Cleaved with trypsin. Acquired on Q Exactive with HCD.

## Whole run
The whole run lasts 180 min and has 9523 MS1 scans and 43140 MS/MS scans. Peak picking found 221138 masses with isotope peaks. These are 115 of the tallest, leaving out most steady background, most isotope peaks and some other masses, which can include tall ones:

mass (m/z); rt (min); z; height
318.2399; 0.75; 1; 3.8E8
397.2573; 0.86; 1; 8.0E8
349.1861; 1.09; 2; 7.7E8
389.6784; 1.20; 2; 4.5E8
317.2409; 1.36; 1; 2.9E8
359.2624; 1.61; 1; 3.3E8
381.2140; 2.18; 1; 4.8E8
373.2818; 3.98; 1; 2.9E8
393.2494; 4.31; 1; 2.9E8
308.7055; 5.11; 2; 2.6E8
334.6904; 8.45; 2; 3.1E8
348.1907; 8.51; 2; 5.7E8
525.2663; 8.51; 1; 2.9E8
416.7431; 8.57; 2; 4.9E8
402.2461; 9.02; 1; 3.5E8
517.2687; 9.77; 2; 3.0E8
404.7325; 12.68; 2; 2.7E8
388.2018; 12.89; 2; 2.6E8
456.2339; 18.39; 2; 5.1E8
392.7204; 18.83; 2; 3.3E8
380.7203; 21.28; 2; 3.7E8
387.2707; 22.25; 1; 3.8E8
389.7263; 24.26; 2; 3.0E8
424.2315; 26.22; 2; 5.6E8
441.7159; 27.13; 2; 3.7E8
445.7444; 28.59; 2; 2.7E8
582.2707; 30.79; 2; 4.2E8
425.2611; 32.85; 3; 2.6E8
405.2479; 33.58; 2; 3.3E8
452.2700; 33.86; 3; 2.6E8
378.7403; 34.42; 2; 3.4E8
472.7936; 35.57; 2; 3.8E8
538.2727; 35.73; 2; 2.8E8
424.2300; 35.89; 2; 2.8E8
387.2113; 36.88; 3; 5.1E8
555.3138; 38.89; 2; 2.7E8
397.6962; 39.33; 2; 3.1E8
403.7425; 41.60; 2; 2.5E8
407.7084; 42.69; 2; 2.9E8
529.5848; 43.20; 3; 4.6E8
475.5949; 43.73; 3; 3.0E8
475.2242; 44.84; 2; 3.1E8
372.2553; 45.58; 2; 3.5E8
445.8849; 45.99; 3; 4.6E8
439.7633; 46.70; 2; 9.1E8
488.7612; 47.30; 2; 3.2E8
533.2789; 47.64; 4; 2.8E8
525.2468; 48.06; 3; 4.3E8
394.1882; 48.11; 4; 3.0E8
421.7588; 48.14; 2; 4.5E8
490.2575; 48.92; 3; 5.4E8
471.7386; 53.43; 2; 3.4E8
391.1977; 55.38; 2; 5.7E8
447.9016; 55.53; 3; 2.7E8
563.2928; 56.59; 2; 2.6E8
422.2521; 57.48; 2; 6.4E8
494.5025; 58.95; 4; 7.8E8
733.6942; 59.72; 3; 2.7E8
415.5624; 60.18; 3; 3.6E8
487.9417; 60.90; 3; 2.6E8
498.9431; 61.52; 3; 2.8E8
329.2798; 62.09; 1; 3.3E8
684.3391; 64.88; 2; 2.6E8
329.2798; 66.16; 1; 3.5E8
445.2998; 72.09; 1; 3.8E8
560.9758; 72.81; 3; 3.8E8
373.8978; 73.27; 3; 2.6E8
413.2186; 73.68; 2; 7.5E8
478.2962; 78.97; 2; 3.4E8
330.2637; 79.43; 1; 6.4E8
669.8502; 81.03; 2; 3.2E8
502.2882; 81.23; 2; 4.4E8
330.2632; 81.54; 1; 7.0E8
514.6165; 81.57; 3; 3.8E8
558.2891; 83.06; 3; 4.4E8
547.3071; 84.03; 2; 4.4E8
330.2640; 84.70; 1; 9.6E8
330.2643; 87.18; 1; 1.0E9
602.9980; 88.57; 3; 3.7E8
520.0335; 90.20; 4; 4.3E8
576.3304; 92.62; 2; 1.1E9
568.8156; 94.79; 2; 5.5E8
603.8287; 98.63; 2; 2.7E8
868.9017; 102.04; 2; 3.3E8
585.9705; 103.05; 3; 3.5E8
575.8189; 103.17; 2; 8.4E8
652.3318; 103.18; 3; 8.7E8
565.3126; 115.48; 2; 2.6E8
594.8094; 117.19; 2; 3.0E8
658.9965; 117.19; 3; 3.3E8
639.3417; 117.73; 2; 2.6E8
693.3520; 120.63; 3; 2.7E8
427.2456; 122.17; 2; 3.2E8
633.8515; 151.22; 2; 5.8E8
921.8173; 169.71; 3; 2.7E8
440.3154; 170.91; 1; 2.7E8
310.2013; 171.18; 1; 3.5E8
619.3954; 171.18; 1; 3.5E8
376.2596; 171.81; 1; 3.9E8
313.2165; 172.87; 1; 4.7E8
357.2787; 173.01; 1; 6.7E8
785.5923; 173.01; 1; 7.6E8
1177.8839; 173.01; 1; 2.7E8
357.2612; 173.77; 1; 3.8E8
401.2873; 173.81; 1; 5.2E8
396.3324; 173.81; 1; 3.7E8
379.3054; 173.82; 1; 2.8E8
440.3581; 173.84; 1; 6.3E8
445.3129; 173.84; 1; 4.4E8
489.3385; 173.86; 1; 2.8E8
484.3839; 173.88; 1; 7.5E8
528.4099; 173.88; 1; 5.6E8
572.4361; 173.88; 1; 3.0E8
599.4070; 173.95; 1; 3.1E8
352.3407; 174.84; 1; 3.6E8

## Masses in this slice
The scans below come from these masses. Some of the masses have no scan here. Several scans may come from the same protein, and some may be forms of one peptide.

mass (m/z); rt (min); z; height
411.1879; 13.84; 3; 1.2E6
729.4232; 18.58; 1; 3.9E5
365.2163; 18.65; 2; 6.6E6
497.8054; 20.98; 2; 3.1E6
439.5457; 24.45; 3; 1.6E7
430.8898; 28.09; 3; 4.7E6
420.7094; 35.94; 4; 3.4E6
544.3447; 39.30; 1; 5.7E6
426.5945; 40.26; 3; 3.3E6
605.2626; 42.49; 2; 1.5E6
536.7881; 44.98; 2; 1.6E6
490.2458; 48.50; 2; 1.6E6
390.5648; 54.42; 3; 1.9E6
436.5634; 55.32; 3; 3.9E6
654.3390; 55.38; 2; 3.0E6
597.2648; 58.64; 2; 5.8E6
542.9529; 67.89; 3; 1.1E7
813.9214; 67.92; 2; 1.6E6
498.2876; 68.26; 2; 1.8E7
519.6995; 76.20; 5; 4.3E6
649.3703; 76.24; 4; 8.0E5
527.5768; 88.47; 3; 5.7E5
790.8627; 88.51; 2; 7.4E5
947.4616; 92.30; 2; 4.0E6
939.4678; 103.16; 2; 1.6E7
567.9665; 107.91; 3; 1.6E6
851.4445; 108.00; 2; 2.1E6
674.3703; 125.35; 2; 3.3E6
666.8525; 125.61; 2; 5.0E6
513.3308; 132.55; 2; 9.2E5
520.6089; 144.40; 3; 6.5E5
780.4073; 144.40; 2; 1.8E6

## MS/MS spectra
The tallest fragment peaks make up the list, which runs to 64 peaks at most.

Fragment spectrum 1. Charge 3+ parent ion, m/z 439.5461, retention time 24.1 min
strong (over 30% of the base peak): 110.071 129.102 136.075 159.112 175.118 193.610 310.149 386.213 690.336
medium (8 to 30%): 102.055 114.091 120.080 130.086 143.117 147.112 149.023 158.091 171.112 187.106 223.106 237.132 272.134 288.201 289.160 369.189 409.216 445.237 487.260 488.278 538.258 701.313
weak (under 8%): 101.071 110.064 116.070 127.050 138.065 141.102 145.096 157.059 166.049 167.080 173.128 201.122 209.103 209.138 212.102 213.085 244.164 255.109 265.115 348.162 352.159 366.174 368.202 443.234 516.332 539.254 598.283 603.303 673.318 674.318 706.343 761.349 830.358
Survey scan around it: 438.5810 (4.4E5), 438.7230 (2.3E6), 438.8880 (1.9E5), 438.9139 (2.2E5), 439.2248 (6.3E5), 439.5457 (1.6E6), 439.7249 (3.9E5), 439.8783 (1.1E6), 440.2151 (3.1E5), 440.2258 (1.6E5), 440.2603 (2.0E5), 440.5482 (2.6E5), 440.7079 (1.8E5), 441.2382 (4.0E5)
Interpreted peaks:
| m/z | ion |
|---|---|
| 175.118 | y1 |
| 289.160 | y2 |
| 386.213 | y3 |
| 193.610 | y3^2 |
| 487.260 | y4 |
| 310.149 | b3 |
| 409.216 | b4 |
| 538.258 | b5 |
| 701.313 | b6 |
| 830.358 | b7 |
| 158.091 | y1-NH3 |
| 272.134 | y2-NH3 |
| 368.202 | y3-H2O |
| 369.189 | y3-NH3 |
| 598.283 | y5-H2O |
| 761.349 | y6-H2O |
| 145.096 | a2 |
| 209.103 | int. AH |
| 209.138 | int. HV-CO |
| 212.102 | int. PN |
| 237.132 | int. HV |
| 348.162 | int. HVE-H2O |
| 366.174 | int. HVE |
| 102.055 | imm. E |
| 110.071 | imm. H |
| 136.075 | imm. Y |
Candidate peptides: {"TAHVEYETPNR": 0.99}

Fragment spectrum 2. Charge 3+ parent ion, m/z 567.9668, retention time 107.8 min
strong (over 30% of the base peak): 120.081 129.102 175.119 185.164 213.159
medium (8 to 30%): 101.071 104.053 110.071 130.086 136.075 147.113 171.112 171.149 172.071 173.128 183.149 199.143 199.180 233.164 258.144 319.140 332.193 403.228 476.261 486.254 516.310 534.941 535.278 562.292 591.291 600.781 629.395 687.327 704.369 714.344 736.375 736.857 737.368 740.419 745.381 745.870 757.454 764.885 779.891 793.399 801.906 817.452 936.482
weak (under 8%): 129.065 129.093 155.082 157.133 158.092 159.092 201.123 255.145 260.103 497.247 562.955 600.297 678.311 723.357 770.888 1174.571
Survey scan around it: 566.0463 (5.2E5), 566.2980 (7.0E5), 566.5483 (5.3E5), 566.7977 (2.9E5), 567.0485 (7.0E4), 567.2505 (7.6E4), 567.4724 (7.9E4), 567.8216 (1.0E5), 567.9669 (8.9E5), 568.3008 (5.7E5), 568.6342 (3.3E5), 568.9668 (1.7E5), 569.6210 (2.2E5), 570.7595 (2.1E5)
Interpreted peaks:
| m/z | ion |
|---|---|
| 147.113 | y1 |
| 332.193 | y3 |
| 403.228 | y4 |
| 516.310 | y5 |
| 629.395 | y6 |
| 757.454 | y7 |
| 497.247 | y14^3 |
| 801.906 | y15^2 |
| 534.941 | y15^3 |
| 213.159 | b2 |
| 486.254 | b5 |
| 129.102 | y1-H2O |
| 130.086 | y1-NH3 |
| 258.144 | y2-NH3 |
| 740.419 | y7-NH3 |
| 736.857 | y14-NH3^2 |
| 793.399 | y15-NH3^2 |
| 185.164 | a2 |
| 562.292 | p-NH3^3 |
| 101.071 | imm. Q |
| 104.053 | imm. M |
| 535.278 | y15^3 13C |
Candidate peptides: {"VLDSAVNDMQLIAGQK": 0.99}

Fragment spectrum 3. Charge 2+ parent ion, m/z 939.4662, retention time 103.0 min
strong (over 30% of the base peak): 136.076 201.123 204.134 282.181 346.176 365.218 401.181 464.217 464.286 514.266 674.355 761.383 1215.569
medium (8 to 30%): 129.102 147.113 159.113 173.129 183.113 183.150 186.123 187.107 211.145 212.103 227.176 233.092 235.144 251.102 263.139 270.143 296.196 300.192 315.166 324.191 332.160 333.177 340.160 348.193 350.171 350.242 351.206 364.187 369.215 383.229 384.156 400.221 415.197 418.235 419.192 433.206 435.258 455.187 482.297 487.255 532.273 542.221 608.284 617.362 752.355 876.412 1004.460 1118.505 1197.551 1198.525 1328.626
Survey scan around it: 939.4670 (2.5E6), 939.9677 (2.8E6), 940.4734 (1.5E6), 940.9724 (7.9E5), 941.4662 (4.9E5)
Interpreted peaks:
| m/z | ion |
|---|---|
| 147.113 | y1 |
| 204.134 | y2 |
| 333.177 | y3 |
| 464.217 | y4 |
| 674.355 | y6 |
| 761.383 | y7 |
| 876.412 | y8 |
| 1118.505 | y10 |
| 1215.569 | y11 |
| 608.284 | y11^2 |
| 201.123 | b2 |
| 300.192 | b3 |
| 129.102 | y1-H2O |
| 186.123 | y2-H2O |
| 187.107 | y2-NH3 |
| 315.166 | y3-H2O |
| 1197.551 | y11-H2O |
| 183.113 | b2-H2O |
| 282.181 | b3-H2O |
| 532.273 | b5-H2O |
| 173.129 | a2 |
| 183.150 | int. LP-CO |
| 211.145 | int. LP |
| 212.103 | int. PN |
| 233.092 | int. YS-H2O |
| 235.144 | int. VY-CO |
| 251.102 | int. YS |
| 263.139 | int. VY |
| 332.160 | int. SVY-H2O |
| 340.160 | int. PNQ |
| 346.176 | int. YSL-H2O |
| 350.171 | int. SVY |
| 364.187 | int. YSL |
| 455.187 | int. PNQD |
| 542.221 | int. PNQDS |
| 136.076 | imm. Y |
Candidate peptides: {"LSVYSLPNQDSPLMEGK": 0.99}

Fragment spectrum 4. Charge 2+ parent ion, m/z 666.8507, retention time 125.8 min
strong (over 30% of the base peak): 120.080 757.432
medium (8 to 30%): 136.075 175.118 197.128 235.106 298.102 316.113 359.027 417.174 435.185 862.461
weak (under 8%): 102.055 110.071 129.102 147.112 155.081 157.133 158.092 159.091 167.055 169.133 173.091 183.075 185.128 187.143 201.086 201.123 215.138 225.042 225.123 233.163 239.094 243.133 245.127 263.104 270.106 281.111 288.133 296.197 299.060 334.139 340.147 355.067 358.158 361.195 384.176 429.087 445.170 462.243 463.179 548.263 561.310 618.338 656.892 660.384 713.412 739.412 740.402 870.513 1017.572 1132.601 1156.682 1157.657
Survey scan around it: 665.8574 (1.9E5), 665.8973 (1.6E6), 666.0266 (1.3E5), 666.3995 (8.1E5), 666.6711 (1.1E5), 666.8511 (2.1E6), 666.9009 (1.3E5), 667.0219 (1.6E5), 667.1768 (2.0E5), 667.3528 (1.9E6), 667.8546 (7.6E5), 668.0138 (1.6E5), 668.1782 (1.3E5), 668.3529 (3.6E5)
Interpreted peaks:
| m/z | ion |
|---|---|
| 175.118 | y1 |
| 361.195 | y2 |
| 462.243 | y3 |
| 561.310 | y4 |
| 660.384 | y5 |
| 757.432 | y6 |
| 870.513 | y7 |
| 1017.572 | y8 |
| 1132.601 | y9 |
| 201.086 | b2 |
| 316.113 | b3 |
| 463.179 | b4 |
| 158.092 | y1-NH3 |
| 739.412 | y6-H2O |
| 740.402 | y6-NH3 |
| 183.075 | b2-H2O |
| 298.102 | b3-H2O |
| 445.170 | b4-H2O |
| 102.055 | a1 |
| 173.091 | a2 |
| 435.185 | a4 |
| 169.133 | int. PV-CO |
| 197.128 | int. PV |
| 201.123 | int. VT |
| 288.133 | int. TW |
| 296.197 | int. PVV |
| 334.139 | int. ADF |
| 120.080 | imm. F |
| 159.091 | imm. W |
Candidate peptides: {"EADFIPVVTWR": 0.99}

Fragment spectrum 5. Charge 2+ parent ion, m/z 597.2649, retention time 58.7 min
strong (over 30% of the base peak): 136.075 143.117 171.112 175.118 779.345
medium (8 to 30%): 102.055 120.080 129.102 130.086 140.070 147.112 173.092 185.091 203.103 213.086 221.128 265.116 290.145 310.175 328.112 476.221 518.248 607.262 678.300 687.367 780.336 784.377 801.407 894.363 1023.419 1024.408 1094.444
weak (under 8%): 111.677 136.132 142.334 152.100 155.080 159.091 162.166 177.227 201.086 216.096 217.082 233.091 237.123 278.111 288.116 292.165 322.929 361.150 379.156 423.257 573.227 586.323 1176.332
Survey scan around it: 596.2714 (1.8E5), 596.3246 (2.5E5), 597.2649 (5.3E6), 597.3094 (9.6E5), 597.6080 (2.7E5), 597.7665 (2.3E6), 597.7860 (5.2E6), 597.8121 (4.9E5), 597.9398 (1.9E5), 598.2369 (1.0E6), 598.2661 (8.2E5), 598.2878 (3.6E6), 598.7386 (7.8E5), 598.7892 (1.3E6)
Interpreted peaks:
| m/z | ion |
|---|---|
| 175.118 | y1 |
| 290.145 | y2 |
| 476.221 | y3 |
| 607.262 | y4 |
| 678.300 | y5 |
| 779.345 | y6 |
| 894.363 | y7 |
| 1023.419 | y8 |
| 1094.444 | y9 |
| 171.112 | b2 |
| 143.117 | a2 |
| 288.116 | int. DTA |
| 102.055 | imm. E |
| 159.091 | imm. W |
Candidate peptides: {"VAEDTAMWDR": 0.99}

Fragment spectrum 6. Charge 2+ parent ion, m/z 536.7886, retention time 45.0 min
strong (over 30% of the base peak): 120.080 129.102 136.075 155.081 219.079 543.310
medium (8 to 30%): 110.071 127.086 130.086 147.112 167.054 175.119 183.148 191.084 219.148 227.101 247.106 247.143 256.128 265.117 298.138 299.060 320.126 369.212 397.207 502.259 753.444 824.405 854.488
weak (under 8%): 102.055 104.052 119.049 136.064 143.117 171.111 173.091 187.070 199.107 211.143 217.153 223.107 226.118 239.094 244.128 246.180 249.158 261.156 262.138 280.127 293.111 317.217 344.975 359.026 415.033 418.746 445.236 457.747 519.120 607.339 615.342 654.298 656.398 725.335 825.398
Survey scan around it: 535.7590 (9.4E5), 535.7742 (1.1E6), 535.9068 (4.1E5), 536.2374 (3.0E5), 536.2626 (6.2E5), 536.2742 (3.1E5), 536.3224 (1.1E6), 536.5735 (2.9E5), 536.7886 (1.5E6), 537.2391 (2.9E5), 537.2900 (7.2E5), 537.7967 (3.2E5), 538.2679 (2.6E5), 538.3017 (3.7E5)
Interpreted peaks:
| m/z | ion |
|---|---|
| 147.112 | y1 |
| 246.180 | y2 |
| 317.217 | y3 |
| 543.310 | y5 |
| 656.398 | y6 |
| 753.444 | y7 |
| 854.488 | y8 |
| 219.079 | b2 |
| 320.126 | b3 |
| 129.102 | y1-H2O |
| 130.086 | y1-NH3 |
| 418.746 | y8-H2O^2 |
| 155.081 | b2-CH4SO |
| 256.128 | b3-CH4SO |
| 191.084 | a2 |
| 280.127 | int. PEA-H2O |
| 298.138 | int. PEA |
| 397.207 | int. PEAV |
| 607.339 | int. PIPEAV |
| 102.055 | imm. E |
| 104.052 | imm. M |
Candidate peptides: {"M(ox)ATPIPEAVK": 0.99}

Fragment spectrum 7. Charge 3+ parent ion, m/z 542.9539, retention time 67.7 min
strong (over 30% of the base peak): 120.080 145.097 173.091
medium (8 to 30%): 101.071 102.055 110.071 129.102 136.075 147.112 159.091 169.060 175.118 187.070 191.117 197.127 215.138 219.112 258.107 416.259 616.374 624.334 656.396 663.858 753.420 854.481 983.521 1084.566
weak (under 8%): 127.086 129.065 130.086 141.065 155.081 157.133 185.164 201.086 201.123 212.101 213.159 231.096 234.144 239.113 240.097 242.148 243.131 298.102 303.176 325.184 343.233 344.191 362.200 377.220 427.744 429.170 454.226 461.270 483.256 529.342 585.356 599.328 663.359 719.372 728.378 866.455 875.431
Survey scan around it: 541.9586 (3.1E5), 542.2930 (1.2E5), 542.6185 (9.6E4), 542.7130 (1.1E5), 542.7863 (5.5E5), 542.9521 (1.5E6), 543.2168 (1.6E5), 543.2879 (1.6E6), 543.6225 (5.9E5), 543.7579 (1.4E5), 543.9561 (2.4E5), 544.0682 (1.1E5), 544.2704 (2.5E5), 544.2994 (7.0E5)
Interpreted peaks:
| m/z | ion |
|---|---|
| 175.118 | y1 |
| 303.176 | y2 |
| 416.259 | y3 |
| 529.342 | y4 |
| 616.374 | y5 |
| 377.220 | y6^2 |
| 854.481 | y7 |
| 427.744 | y7^2 |
| 983.521 | y8 |
| 1084.566 | y9 |
| 599.328 | y10^2 |
| 663.359 | y12^2 |
| 173.091 | b2 |
| 483.256 | y8-H2O^2 |
| 719.372 | y13-NH3^2 |
| 155.081 | b2-H2O |
| 145.097 | a2 |
| 129.065 | int. GA |
| 169.060 | int. EG-H2O |
| 187.070 | int. EG |
| 197.127 | int. LT-H2O |
| 201.086 | int. AE |
| 201.123 | int. SI |
| 215.138 | int. LT |
| 231.096 | int. TE |
| 239.113 | int. TH |
| 240.097 | int. AEG-H2O |
| 242.148 | int. LQ |
| 258.107 | int. AEG |
| 101.071 | imm. Q |
| 102.055 | imm. E |
| 110.071 | imm. H |
| 663.858 | y12^2 13C |
Candidate peptides: {"TAEGALTETHSILQR": 0.99}

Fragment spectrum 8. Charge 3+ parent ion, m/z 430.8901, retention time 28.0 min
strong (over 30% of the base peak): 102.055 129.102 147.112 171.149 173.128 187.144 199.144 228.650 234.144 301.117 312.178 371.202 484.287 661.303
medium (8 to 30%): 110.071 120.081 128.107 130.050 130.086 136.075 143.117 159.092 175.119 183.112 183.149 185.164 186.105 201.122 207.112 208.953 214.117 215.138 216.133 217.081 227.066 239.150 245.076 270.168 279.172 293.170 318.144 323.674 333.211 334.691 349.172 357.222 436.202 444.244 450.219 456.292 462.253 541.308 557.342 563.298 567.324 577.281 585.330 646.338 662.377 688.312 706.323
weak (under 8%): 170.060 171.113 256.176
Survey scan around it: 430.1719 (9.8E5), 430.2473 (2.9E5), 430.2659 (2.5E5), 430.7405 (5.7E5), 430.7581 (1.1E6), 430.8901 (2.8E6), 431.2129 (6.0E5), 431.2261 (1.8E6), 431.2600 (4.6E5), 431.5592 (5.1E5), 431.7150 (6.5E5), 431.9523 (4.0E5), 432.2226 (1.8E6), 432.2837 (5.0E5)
Interpreted peaks:
| m/z | ion |
|---|---|
| 147.112 | y1 |
| 234.144 | y2 |
| 333.211 | y3 |
| 462.253 | y4 |
| 577.281 | y5 |
| 706.323 | y6 |
| 256.176 | b2 |
| 371.202 | b3 |
| 186.105 | b3^2 |
| 484.287 | b4 |
| 585.330 | b5 |
| 293.170 | b5^2 |
| 129.102 | y1-H2O |
| 130.086 | y1-NH3 |
| 216.133 | y2-H2O |
| 444.244 | y4-H2O |
| 688.312 | y6-H2O |
| 239.150 | b2-NH3 |
| 120.081 | b2-NH3^2 |
| 567.324 | b5-H2O |
| 456.292 | a4 |
| 557.342 | a5 |
| 102.055 | imm. E |
Candidate peptides: {"VRDLTEDEVSK": 0.99}

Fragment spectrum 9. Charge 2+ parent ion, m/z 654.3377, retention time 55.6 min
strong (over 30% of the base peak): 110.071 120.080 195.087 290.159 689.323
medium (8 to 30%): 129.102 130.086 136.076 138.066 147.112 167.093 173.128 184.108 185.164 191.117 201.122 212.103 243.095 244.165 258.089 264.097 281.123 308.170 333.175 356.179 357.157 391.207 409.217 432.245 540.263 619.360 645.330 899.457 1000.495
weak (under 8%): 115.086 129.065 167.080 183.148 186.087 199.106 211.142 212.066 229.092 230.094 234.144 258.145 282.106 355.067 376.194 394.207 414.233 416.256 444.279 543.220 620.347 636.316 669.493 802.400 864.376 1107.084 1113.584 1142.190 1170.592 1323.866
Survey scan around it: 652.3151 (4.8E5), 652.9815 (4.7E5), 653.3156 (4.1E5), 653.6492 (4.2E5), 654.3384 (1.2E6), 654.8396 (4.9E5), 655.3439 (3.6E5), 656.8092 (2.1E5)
Interpreted peaks:
| m/z | ion |
|---|---|
| 147.112 | y1 |
| 333.175 | y3 |
| 432.245 | y4 |
| 689.323 | y6 |
| 802.400 | y7 |
| 899.457 | y8 |
| 1000.495 | y9 |
| 1113.584 | y10 |
| 1170.592 | y11 |
| 195.087 | b2 |
| 308.170 | b3 |
| 409.217 | b4 |
| 619.360 | b6 |
| 129.102 | y1-H2O |
| 130.086 | y1-NH3 |
| 258.145 | y2-H2O |
| 414.233 | y4-H2O |
| 290.159 | b3-H2O |
| 391.207 | b4-H2O |
| 167.093 | a2 |
| 645.330 | p-H2O^2 |
| 183.148 | int. PI-CO |
| 199.106 | int. TP |
| 211.142 | int. PI |
| 230.094 | int. PC(cam)-CO |
| 258.089 | int. PC(cam) |
| 357.157 | int. PC(cam)V |
| 543.220 | int. PC(cam)VGE |
| 110.071 | imm. H |
Candidate peptides: {"HGLTPIPC(cam)VGEK": 0.99}

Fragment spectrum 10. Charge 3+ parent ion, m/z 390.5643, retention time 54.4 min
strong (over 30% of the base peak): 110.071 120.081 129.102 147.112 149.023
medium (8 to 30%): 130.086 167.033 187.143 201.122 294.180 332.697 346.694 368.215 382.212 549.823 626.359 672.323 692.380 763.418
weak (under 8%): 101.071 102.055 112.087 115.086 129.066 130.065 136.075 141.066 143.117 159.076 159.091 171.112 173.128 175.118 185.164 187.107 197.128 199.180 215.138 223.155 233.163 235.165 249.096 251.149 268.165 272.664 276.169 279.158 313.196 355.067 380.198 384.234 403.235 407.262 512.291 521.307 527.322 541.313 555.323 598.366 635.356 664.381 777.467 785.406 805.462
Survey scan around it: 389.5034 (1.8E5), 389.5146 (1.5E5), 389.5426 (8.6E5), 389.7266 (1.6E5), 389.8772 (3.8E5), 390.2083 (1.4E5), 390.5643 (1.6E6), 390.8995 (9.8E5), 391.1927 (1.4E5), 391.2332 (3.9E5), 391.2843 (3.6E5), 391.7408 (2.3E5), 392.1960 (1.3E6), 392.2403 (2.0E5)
Interpreted peaks:
| m/z | ion |
|---|---|
| 147.112 | y1 |
| 294.180 | y2 |
| 407.262 | y3 |
| 272.664 | y4^2 |
| 521.307 | y8^2 |
| 549.823 | y9^2 |
| 129.066 | b2 |
| 384.234 | b4 |
| 626.359 | b6 |
| 763.418 | b7 |
| 382.212 | b7^2 |
| 512.291 | b9^2 |
| 129.102 | y1-H2O |
| 130.086 | y1-NH3 |
| 276.169 | y2-H2O |
| 541.313 | y9-NH3^2 |
| 101.071 | a2 |
| 598.366 | a6 |
| 313.196 | int. GVR |
| 102.055 | imm. E |
| 110.071 | imm. H |
| 112.087 | imm. R-NH3 |
| 120.081 | imm. F |
Candidate peptides: {"AGVRLEHIFK": 0.99}

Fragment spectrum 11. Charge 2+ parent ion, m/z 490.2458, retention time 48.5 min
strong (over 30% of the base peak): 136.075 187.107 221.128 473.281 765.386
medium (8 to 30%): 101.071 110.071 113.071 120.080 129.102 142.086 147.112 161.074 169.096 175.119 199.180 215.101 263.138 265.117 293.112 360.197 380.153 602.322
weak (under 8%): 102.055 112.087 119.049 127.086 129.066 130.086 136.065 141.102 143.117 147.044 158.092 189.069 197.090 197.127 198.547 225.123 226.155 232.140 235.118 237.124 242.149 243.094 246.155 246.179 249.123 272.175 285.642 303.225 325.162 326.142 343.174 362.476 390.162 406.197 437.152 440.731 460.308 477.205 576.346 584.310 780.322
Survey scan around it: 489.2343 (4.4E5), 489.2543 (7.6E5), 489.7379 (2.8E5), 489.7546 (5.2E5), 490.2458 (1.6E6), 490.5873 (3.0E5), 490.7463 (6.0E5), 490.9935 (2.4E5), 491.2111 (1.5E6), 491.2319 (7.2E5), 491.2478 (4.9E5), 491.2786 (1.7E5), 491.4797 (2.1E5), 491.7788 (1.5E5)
Interpreted peaks:
| m/z | ion |
|---|---|
| 175.119 | y1 |
| 232.140 | y2 |
| 360.197 | y3 |
| 473.281 | y4 |
| 602.322 | y5 |
| 765.386 | y6 |
| 215.101 | b2 |
| 158.092 | y1-NH3 |
| 343.174 | y3-NH3 |
| 584.310 | y5-H2O |
| 197.090 | b2-H2O |
| 187.107 | a2 |
| 242.149 | int. LQ |
| 263.138 | int. VY |
| 265.117 | int. YE-CO |
| 293.112 | int. YE |
| 406.197 | int. YEL |
| 101.071 | imm. Q |
| 102.055 | imm. E |
| 112.087 | imm. R-NH3 |
| 136.075 | imm. Y |
Candidate peptides: {"DVYELQGR": 0.95}

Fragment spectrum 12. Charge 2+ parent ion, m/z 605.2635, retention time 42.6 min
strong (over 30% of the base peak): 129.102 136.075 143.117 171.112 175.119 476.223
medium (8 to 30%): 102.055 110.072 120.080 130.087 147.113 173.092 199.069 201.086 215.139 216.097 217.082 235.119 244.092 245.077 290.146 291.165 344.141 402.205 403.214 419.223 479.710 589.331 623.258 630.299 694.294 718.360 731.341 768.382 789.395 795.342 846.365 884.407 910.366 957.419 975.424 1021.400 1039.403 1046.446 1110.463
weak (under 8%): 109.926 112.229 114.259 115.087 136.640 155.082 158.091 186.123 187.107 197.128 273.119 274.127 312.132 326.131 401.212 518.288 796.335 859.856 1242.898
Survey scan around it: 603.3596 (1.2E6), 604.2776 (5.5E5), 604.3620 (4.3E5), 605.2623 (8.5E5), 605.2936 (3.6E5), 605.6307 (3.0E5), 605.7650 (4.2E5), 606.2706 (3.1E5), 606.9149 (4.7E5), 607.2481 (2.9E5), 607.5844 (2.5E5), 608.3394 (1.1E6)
Against scan 5, the neutral mass is about 16.00 Da heavier. Recurring here: that scan's b2, y1, y2 and y3. Moved by the same mass: scan 5's y4 to 623.258, y5 to 694.294, y6 to 795.342, y7 to 910.366, y8 to 1039.403.
Interpreted peaks:
| m/z | ion |
|---|---|
| 175.119 | y1 |
| 290.146 | y2 |
| 476.223 | y3 |
| 623.258 | y4 |
| 694.294 | y5 |
| 795.342 | y6 |
| 910.366 | y7 |
| 1039.403 | y8 |
| 171.112 | b2 |
| 158.091 | y1-NH3 |
| 273.119 | y2-NH3 |
| 630.299 | y5-CH4SO |
| 731.341 | y6-CH4SO |
| 846.365 | y7-CH4SO |
| 1021.400 | y8-H2O |
| 1046.446 | y9-CH4SO |
| 143.117 | a2 |
| 102.055 | imm. E |
Candidate peptides: {"VAEDTAM(ox)WDR": 0.99}

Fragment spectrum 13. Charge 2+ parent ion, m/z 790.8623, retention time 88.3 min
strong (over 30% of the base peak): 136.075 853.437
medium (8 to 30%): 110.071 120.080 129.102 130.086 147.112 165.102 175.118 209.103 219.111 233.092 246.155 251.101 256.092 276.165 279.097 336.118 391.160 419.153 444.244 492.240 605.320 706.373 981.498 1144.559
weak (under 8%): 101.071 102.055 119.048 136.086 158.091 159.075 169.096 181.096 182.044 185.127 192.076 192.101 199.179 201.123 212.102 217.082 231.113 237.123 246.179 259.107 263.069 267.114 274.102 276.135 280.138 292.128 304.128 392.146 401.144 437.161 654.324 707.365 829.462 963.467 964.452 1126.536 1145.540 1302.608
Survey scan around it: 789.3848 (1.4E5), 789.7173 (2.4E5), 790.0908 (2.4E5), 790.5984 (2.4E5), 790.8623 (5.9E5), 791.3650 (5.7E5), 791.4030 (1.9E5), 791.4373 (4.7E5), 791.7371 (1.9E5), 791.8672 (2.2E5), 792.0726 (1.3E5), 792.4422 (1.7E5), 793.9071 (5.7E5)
Interpreted peaks:
| m/z | ion |
|---|---|
| 175.118 | y1 |
| 276.165 | y2 |
| 492.240 | y4 |
| 605.320 | y5 |
| 706.373 | y6 |
| 853.437 | y7 |
| 981.498 | y8 |
| 1144.559 | y9 |
| 279.097 | b2 |
| 336.118 | b3 |
| 437.161 | b4 |
| 158.091 | y1-NH3 |
| 1126.536 | y9-H2O |
| 419.153 | b4-H2O |
| 251.101 | a2 |
| 159.075 | int. GT |
| 201.123 | int. LS |
| 217.082 | int. SE |
| 256.092 | int. DGT-H2O |
| 274.102 | int. DGT |
| 276.135 | int. QF |
| 292.128 | int. YQ |
| 101.071 | imm. Q |
| 102.055 | imm. E |
| 120.080 | imm. F |
| 136.075 | imm. Y |
Candidate peptides: {"YDGTYQFTLSETR": 0.99}

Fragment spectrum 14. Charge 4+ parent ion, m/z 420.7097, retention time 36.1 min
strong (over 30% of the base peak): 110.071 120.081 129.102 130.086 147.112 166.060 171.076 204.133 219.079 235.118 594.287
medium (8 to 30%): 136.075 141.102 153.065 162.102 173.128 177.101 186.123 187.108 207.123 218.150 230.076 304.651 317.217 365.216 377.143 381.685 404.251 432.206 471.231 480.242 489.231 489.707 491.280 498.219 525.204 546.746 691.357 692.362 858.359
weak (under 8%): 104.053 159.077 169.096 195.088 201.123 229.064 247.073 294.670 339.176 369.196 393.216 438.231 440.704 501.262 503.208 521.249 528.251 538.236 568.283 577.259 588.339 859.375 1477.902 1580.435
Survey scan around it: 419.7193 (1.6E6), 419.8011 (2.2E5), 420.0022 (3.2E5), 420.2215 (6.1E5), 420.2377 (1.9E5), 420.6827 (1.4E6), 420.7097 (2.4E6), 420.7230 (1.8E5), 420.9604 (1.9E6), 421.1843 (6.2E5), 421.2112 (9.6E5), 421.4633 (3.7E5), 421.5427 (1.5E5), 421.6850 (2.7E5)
Interpreted peaks:
| m/z | ion |
|---|---|
| 147.112 | y1 |
| 204.133 | y2 |
| 317.217 | y3 |
| 404.251 | y4 |
| 491.280 | y5 |
| 588.339 | y6 |
| 294.670 | y6^2 |
| 528.251 | y15^3 |
| 235.118 | b2 |
| 568.283 | b5 |
| 381.685 | b7^2 |
| 432.206 | b8^2 |
| 489.231 | b9^2 |
| 546.746 | b10^2 |
| 129.102 | y1-H2O |
| 130.086 | y1-NH3 |
| 186.123 | y2-H2O |
| 187.108 | y2-NH3 |
| 538.236 | b10-NH3^2 |
| 207.123 | a2 |
| 159.077 | int. GT |
| 173.128 | int. SI-CO |
| 195.088 | int. HG |
| 201.123 | int. SI |
| 230.076 | int. ND |
| 471.231 | int. HYGI |
| 110.071 | imm. H |
| 136.075 | imm. Y |
Candidate peptides: {"PHYGIHGTNDPSSIGK": 0.99}

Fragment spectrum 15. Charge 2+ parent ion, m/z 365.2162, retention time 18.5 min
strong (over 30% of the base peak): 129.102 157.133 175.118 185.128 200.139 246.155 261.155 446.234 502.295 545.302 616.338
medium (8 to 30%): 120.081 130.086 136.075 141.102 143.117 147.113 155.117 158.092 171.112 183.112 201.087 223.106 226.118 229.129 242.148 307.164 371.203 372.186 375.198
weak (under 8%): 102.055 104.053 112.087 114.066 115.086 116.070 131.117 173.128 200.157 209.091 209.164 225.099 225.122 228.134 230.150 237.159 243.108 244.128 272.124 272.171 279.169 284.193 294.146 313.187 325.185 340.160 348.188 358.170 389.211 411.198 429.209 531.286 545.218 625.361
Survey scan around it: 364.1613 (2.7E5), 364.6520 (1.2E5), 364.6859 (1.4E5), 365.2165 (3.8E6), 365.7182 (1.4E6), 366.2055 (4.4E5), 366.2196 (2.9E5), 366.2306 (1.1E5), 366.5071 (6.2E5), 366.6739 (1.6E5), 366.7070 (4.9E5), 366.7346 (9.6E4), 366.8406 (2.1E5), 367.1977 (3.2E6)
Interpreted peaks:
| m/z | ion |
|---|---|
| 175.118 | y1 |
| 246.155 | y2 |
| 375.198 | y3 |
| 446.234 | y4 |
| 545.302 | y5 |
| 616.338 | y6 |
| 185.128 | b2 |
| 284.193 | b3 |
| 158.092 | y1-NH3 |
| 229.129 | y2-NH3 |
| 358.170 | y3-NH3 |
| 429.209 | y4-NH3 |
| 157.133 | a2 |
| 143.117 | int. AV-CO |
| 171.112 | int. AV |
| 201.087 | int. AE |
| 242.148 | int. AVA |
| 272.124 | int. AEA |
| 102.055 | imm. E |
| 112.087 | imm. R-NH3 |
Candidate peptides: {"IAVAEAR": 0.95}

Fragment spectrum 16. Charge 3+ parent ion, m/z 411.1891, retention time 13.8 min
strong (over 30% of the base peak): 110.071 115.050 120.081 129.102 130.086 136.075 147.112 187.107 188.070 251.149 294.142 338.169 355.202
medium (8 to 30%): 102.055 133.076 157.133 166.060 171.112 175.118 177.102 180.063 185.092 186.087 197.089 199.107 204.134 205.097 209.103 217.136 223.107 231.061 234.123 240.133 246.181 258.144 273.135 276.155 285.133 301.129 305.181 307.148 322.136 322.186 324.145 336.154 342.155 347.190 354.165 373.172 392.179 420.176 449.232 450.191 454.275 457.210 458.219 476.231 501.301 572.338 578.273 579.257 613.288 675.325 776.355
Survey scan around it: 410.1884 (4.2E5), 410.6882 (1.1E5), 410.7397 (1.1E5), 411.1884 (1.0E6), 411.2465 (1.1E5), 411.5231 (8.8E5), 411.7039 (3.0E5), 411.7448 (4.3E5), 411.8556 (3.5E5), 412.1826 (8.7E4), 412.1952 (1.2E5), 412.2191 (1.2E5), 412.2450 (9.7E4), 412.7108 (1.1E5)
Interpreted peaks:
| m/z | ion |
|---|---|
| 147.112 | y1 |
| 276.155 | y2 |
| 347.190 | y3 |
| 476.231 | y4 |
| 613.288 | y5 |
| 307.148 | y5^2 |
| 776.355 | y6 |
| 457.210 | y7^2 |
| 354.165 | y8^3 |
| 373.172 | y9^3 |
| 392.179 | y10^3 |
| 115.050 | b2 |
| 129.102 | y1-H2O |
| 130.086 | y1-NH3 |
| 258.144 | y2-H2O |
| 458.219 | y4-H2O |
| 579.257 | y10-NH3^2 |
| 301.129 | b4-H2O |
| 342.155 | int. GFH |
| 102.055 | imm. E |
| 110.071 | imm. H |
| 120.081 | imm. F |
| 136.075 | imm. Y |
Candidate peptides: {"GGGFHYHEAEK": 0.99}

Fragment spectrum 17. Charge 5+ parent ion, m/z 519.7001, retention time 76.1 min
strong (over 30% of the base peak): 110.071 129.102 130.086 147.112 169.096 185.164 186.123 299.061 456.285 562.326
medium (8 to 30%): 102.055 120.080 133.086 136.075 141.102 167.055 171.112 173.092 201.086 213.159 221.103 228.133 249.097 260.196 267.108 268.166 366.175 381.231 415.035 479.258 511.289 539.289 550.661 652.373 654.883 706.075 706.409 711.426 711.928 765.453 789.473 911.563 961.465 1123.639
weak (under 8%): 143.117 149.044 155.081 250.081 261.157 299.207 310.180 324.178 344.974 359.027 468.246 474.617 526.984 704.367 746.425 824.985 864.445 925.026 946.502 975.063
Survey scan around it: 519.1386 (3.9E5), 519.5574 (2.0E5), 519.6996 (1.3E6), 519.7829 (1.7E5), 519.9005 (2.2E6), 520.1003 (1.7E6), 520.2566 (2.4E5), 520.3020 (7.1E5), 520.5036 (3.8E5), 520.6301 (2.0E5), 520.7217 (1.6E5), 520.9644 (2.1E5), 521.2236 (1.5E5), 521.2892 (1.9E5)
Interpreted peaks:
| m/z | ion |
|---|---|
| 147.112 | y1 |
| 260.196 | y2 |
| 911.563 | y8 |
| 456.285 | y8^2 |
| 1123.639 | y10 |
| 562.326 | y10^2 |
| 654.883 | y12^2 |
| 711.426 | y13^2 |
| 474.617 | y13^3 |
| 789.473 | y15^2 |
| 824.985 | y16^2 |
| 925.026 | y18^2 |
| 706.075 | y21^3 |
| 213.159 | b2 |
| 479.258 | b4 |
| 324.178 | b6^2 |
| 746.425 | b7 |
| 946.502 | b9 |
| 129.102 | y1-H2O |
| 130.086 | y1-NH3 |
| 185.164 | a2 |
| 228.133 | int. AGV |
| 268.166 | int. PAV |
| 299.207 | int. IGK |
| 366.175 | int. VEH |
| 468.246 | int. PAVAE |
| 539.289 | int. PVRGE |
| 652.373 | int. PVRGEI |
| 102.055 | imm. E |
| 110.071 | imm. H |
| 706.409 | y21^3 13C |
| 711.928 | y13^2 13C |
Candidate peptides: {"LVEHPAVAEAGVIGKPDPVRGEIIK": 0.99}

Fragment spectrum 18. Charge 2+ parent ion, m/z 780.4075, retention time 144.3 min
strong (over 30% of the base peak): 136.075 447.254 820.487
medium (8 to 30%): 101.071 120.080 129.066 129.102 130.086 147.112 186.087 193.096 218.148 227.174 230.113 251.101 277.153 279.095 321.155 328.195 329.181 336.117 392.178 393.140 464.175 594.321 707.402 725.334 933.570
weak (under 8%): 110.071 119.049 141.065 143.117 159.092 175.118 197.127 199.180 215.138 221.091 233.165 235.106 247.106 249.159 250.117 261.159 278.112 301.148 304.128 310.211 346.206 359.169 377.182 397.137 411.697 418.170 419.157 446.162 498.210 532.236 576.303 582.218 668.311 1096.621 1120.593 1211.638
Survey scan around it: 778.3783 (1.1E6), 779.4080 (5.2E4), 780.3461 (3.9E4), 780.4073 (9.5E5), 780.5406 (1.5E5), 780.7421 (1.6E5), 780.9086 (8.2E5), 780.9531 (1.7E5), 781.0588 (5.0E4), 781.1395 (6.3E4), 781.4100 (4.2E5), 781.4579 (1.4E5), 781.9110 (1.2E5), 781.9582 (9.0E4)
Interpreted peaks:
| m/z | ion |
|---|---|
| 147.112 | y1 |
| 218.148 | y2 |
| 346.206 | y3 |
| 447.254 | y4 |
| 594.321 | y5 |
| 707.402 | y6 |
| 820.487 | y7 |
| 933.570 | y8 |
| 129.066 | b2 |
| 186.087 | b3 |
| 464.175 | b5 |
| 129.102 | y1-H2O |
| 130.086 | y1-NH3 |
| 328.195 | y3-H2O |
| 329.181 | y3-NH3 |
| 446.162 | b5-H2O |
| 101.071 | a2 |
| 193.096 | int. GY-CO |
| 199.180 | int. LL-CO |
| 221.091 | int. GY |
| 227.174 | int. LL |
| 230.113 | int. TQ |
| 233.165 | int. LF-CO |
| 249.159 | int. YL-CO |
| 251.101 | int. YD-CO |
| 261.159 | int. LF |
| 277.153 | int. YL |
| 278.112 | int. GGY |
| 279.095 | int. YD |
| 301.148 | int. TQA |
| 336.117 | int. GYD |
| 359.169 | int. FTQ-H2O |
| 377.182 | int. FTQ |
| 392.178 | int. DYL |
| 393.140 | int. GGYD |
| 120.080 | imm. F |
| 136.075 | imm. Y |
Candidate peptides: {"AGGYDYLLLFTQAK": 0.99}

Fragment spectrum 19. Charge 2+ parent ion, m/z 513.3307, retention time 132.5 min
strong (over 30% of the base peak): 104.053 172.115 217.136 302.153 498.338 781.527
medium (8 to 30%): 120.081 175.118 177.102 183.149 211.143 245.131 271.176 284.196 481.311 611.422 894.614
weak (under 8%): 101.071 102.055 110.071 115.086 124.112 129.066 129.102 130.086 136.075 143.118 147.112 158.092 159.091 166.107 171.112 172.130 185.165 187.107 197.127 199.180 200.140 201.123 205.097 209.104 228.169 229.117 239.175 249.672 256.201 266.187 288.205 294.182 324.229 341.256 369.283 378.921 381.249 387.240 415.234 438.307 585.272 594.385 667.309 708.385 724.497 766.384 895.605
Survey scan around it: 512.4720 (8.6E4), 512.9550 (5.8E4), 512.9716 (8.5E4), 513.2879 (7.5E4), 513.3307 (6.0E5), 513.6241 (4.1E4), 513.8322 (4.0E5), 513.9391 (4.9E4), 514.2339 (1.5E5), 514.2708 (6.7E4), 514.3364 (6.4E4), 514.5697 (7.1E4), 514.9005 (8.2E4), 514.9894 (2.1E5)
Interpreted peaks:
| m/z | ion |
|---|---|
| 175.118 | y1 |
| 288.205 | y2 |
| 498.338 | y4 |
| 249.672 | y4^2 |
| 611.422 | y5 |
| 781.527 | y7 |
| 894.614 | y8 |
| 245.131 | b2 |
| 302.153 | b3 |
| 415.234 | b4 |
| 158.092 | y1-NH3 |
| 271.176 | y2-NH3 |
| 481.311 | y4-NH3 |
| 217.136 | a2 |
| 387.240 | a4 |
| 143.118 | int. LG-CO |
| 171.112 | int. LG |
| 183.149 | int. IP-CO |
| 211.143 | int. IP |
| 284.196 | int. LGL |
| 324.229 | int. LIP |
| 381.249 | int. GLIP |
| 104.053 | imm. M |
Candidate peptides: {"MLGLIPILR": 0.99}

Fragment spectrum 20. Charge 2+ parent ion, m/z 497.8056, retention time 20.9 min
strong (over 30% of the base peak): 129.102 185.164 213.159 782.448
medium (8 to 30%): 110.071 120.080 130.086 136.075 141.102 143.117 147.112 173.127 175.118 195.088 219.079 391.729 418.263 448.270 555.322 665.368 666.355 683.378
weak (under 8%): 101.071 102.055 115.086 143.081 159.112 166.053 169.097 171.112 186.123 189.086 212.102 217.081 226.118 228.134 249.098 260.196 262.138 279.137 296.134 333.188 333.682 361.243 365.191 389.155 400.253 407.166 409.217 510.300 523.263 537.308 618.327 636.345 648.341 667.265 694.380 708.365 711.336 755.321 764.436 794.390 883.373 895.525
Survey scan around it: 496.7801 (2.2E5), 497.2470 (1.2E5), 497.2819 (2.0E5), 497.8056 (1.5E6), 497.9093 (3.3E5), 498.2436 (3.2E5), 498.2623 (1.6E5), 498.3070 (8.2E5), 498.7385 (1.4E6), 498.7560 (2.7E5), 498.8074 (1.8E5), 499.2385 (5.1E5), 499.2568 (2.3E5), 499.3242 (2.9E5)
Interpreted peaks:
| m/z | ion |
|---|---|
| 147.112 | y1 |
| 260.196 | y2 |
| 361.243 | y3 |
| 418.263 | y4 |
| 555.322 | y5 |
| 683.378 | y6 |
| 782.448 | y7 |
| 391.729 | y7^2 |
| 895.525 | y8 |
| 448.270 | y8^2 |
| 213.159 | b2 |
| 129.102 | y1-H2O |
| 130.086 | y1-NH3 |
| 400.253 | y4-H2O |
| 537.308 | y5-H2O |
| 665.368 | y6-H2O |
| 666.355 | y6-NH3 |
| 333.188 | y6-H2O^2 |
| 333.682 | y6-NH3^2 |
| 764.436 | y7-H2O |
| 185.164 | a2 |
| 195.088 | int. HG |
| 228.134 | int. VQ |
| 296.134 | int. HGT |
| 365.191 | int. VQH |
| 409.217 | int. HGTL |
| 101.071 | imm. Q |
| 110.071 | imm. H |
Candidate peptides: {"VLVQHGTLK": 0.99}

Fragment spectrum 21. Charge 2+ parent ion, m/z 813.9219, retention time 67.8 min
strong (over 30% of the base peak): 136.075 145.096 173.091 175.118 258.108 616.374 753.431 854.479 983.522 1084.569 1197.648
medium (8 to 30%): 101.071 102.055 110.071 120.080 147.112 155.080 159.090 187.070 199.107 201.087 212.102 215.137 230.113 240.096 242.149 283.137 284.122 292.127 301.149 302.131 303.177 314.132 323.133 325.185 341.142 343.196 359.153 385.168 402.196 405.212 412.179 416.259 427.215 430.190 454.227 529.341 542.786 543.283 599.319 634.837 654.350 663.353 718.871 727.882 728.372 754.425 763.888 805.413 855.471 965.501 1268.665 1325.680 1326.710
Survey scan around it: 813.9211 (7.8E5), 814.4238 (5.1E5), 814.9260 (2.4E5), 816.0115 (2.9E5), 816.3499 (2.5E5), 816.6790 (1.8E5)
The same neutral mass as scan 7, at another charge and at about the same time. Shared peaks include that scan's y2, y3, y4, y5, y7, y8, y9 and y12^2.
Interpreted peaks:
| m/z | ion |
|---|---|
| 175.118 | y1 |
| 303.177 | y2 |
| 416.259 | y3 |
| 529.341 | y4 |
| 616.374 | y5 |
| 753.431 | y6 |
| 854.479 | y7 |
| 983.522 | y8 |
| 1084.569 | y9 |
| 542.786 | y9^2 |
| 1197.648 | y10 |
| 663.353 | y12^2 |
| 727.882 | y13^2 |
| 173.091 | b2 |
| 302.131 | b3 |
| 359.153 | b4 |
| 430.190 | b5 |
| 965.501 | y8-H2O |
| 654.350 | y12-H2O^2 |
| 718.871 | y13-H2O^2 |
| 155.080 | b2-H2O |
| 284.122 | b3-H2O |
| 341.142 | b4-H2O |
| 412.179 | b5-H2O |
| 145.096 | a2 |
| 402.196 | a5 |
| 805.413 | p-NH3^2 |
| 187.070 | int. EG |
| 201.087 | int. AE |
| 215.137 | int. LT |
| 240.096 | int. AEG-H2O |
| 242.149 | int. LQ |
| 258.108 | int. AEG |
| 343.196 | int. GALT |
| 101.071 | imm. Q |
| 102.055 | imm. E |
| 110.071 | imm. H |
| 543.283 | y9^2 13C |
Candidate peptides: {"TAEGALTETHSILQR": 0.99}

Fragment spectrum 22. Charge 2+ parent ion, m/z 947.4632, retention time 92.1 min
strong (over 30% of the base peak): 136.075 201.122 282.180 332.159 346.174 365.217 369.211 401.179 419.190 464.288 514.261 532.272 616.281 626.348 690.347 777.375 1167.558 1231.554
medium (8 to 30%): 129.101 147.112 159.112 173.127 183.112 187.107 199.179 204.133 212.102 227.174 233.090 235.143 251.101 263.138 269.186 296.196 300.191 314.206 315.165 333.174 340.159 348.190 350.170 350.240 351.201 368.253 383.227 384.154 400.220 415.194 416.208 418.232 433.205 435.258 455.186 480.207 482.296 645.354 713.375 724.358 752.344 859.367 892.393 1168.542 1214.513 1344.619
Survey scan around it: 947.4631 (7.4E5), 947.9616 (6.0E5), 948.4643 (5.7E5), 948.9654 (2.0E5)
Compared with scan 3, this peptide measures about 15.99 Da heavier. Shared peaks include that scan's b2, b3, y1, y2 and y3. Moved by the same mass: scan 3's y4 to 480.207, y6 to 690.347, y7 to 777.375, y8 to 892.393, y11 to 1231.554.
Interpreted peaks:
| m/z | ion |
|---|---|
| 147.112 | y1 |
| 204.133 | y2 |
| 333.174 | y3 |
| 480.207 | y4 |
| 690.347 | y6 |
| 777.375 | y7 |
| 892.393 | y8 |
| 1231.554 | y11 |
| 616.281 | y11^2 |
| 201.122 | b2 |
| 300.191 | b3 |
| 129.101 | y1-H2O |
| 187.107 | y2-NH3 |
| 315.165 | y3-H2O |
| 416.208 | y4-CH4SO |
| 626.348 | y6-CH4SO |
| 713.375 | y7-CH4SO |
| 1167.558 | y11-CH4SO |
| 183.112 | b2-H2O |
| 282.180 | b3-H2O |
| 532.272 | b5-H2O |
| 645.354 | b6-H2O |
| 173.127 | a2 |
| 332.159 | int. SVY-H2O |
| 340.159 | int. PNQ |
| 350.170 | int. SVY |
| 455.186 | int. PNQD |
| 136.075 | imm. Y |
Candidate peptides: {"LSVYSLPNQDSPLM(ox)EGK": 0.99}

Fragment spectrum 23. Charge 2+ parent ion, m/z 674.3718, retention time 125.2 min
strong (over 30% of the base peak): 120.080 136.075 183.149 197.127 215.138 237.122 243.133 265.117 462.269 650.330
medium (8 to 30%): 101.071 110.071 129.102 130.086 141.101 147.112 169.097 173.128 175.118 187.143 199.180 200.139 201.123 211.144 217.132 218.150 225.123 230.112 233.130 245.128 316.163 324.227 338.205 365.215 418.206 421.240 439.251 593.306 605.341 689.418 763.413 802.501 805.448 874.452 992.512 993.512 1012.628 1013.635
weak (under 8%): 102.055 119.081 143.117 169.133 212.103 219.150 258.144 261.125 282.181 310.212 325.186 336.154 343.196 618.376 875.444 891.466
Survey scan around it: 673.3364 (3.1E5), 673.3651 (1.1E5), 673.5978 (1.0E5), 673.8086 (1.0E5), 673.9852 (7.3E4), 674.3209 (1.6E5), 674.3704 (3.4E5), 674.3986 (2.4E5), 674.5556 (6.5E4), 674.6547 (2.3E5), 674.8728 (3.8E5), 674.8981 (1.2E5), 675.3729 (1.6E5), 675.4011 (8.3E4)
Interpreted peaks:
| m/z | ion |
|---|---|
| 147.112 | y1 |
| 218.150 | y2 |
| 365.215 | y3 |
| 462.269 | y4 |
| 593.306 | y5 |
| 650.330 | y6 |
| 763.413 | y7 |
| 891.466 | y8 |
| 992.512 | y9 |
| 243.133 | b2 |
| 129.102 | y1-H2O |
| 130.086 | y1-NH3 |
| 200.139 | y2-H2O |
| 201.123 | y2-NH3 |
| 874.452 | y8-NH3 |
| 225.123 | b2-H2O |
| 338.205 | b3-H2O |
| 439.251 | b4-H2O |
| 102.055 | a1 |
| 215.138 | a2 |
| 212.103 | int. TQ-H2O |
| 217.132 | int. PF-CO |
| 230.112 | int. TQ |
| 245.128 | int. PF |
| 316.163 | int. PFA |
| 325.186 | int. LTQ-H2O |
| 343.196 | int. LTQ |
| 101.071 | imm. Q |
| 120.080 | imm. F |
| 993.512 | y9 13C |
Candidate peptides: {"ELLTQLGMPFAK": 0.99}

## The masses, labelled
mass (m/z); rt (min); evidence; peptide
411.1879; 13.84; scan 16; GGGFHYHEAEK
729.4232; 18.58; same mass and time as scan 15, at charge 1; IAVAEAR
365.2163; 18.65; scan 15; IAVAEAR
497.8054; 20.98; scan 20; VLVQHGTLK
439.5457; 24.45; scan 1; TAHVEYETPNR
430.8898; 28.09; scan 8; VRDLTEDEVSK
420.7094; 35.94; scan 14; PHYGIHGTNDPSSIGK
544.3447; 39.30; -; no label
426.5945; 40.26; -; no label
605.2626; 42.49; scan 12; VAEDTAM(ox)WDR
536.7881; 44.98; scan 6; M(ox)ATPIPEAVK
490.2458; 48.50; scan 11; DVYELQGR
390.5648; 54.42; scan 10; AGVRLEHIFK
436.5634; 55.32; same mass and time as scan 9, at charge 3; HGLTPIPC(cam)VGEK
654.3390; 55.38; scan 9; HGLTPIPC(cam)VGEK
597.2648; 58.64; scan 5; VAEDTAMWDR
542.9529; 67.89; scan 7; TAEGALTETHSILQR
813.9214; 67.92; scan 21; TAEGALTETHSILQR
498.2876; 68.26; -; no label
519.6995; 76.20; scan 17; LVEHPAVAEAGVIGKPDPVRGEIIK
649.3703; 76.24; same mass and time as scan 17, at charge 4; LVEHPAVAEAGVIGKPDPVRGEIIK
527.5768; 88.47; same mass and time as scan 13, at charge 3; YDGTYQFTLSETR
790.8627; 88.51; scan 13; YDGTYQFTLSETR
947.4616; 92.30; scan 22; LSVYSLPNQDSPLM(ox)EGK
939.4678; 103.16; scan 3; LSVYSLPNQDSPLMEGK
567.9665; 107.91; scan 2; VLDSAVNDMQLIAGQK
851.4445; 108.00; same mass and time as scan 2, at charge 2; VLDSAVNDMQLIAGQK
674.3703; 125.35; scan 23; ELLTQLGMPFAK
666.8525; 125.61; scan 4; EADFIPVVTWR
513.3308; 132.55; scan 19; MLGLIPILR
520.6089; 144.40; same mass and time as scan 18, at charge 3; AGGYDYLLLFTQAK
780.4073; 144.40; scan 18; AGGYDYLLLFTQAK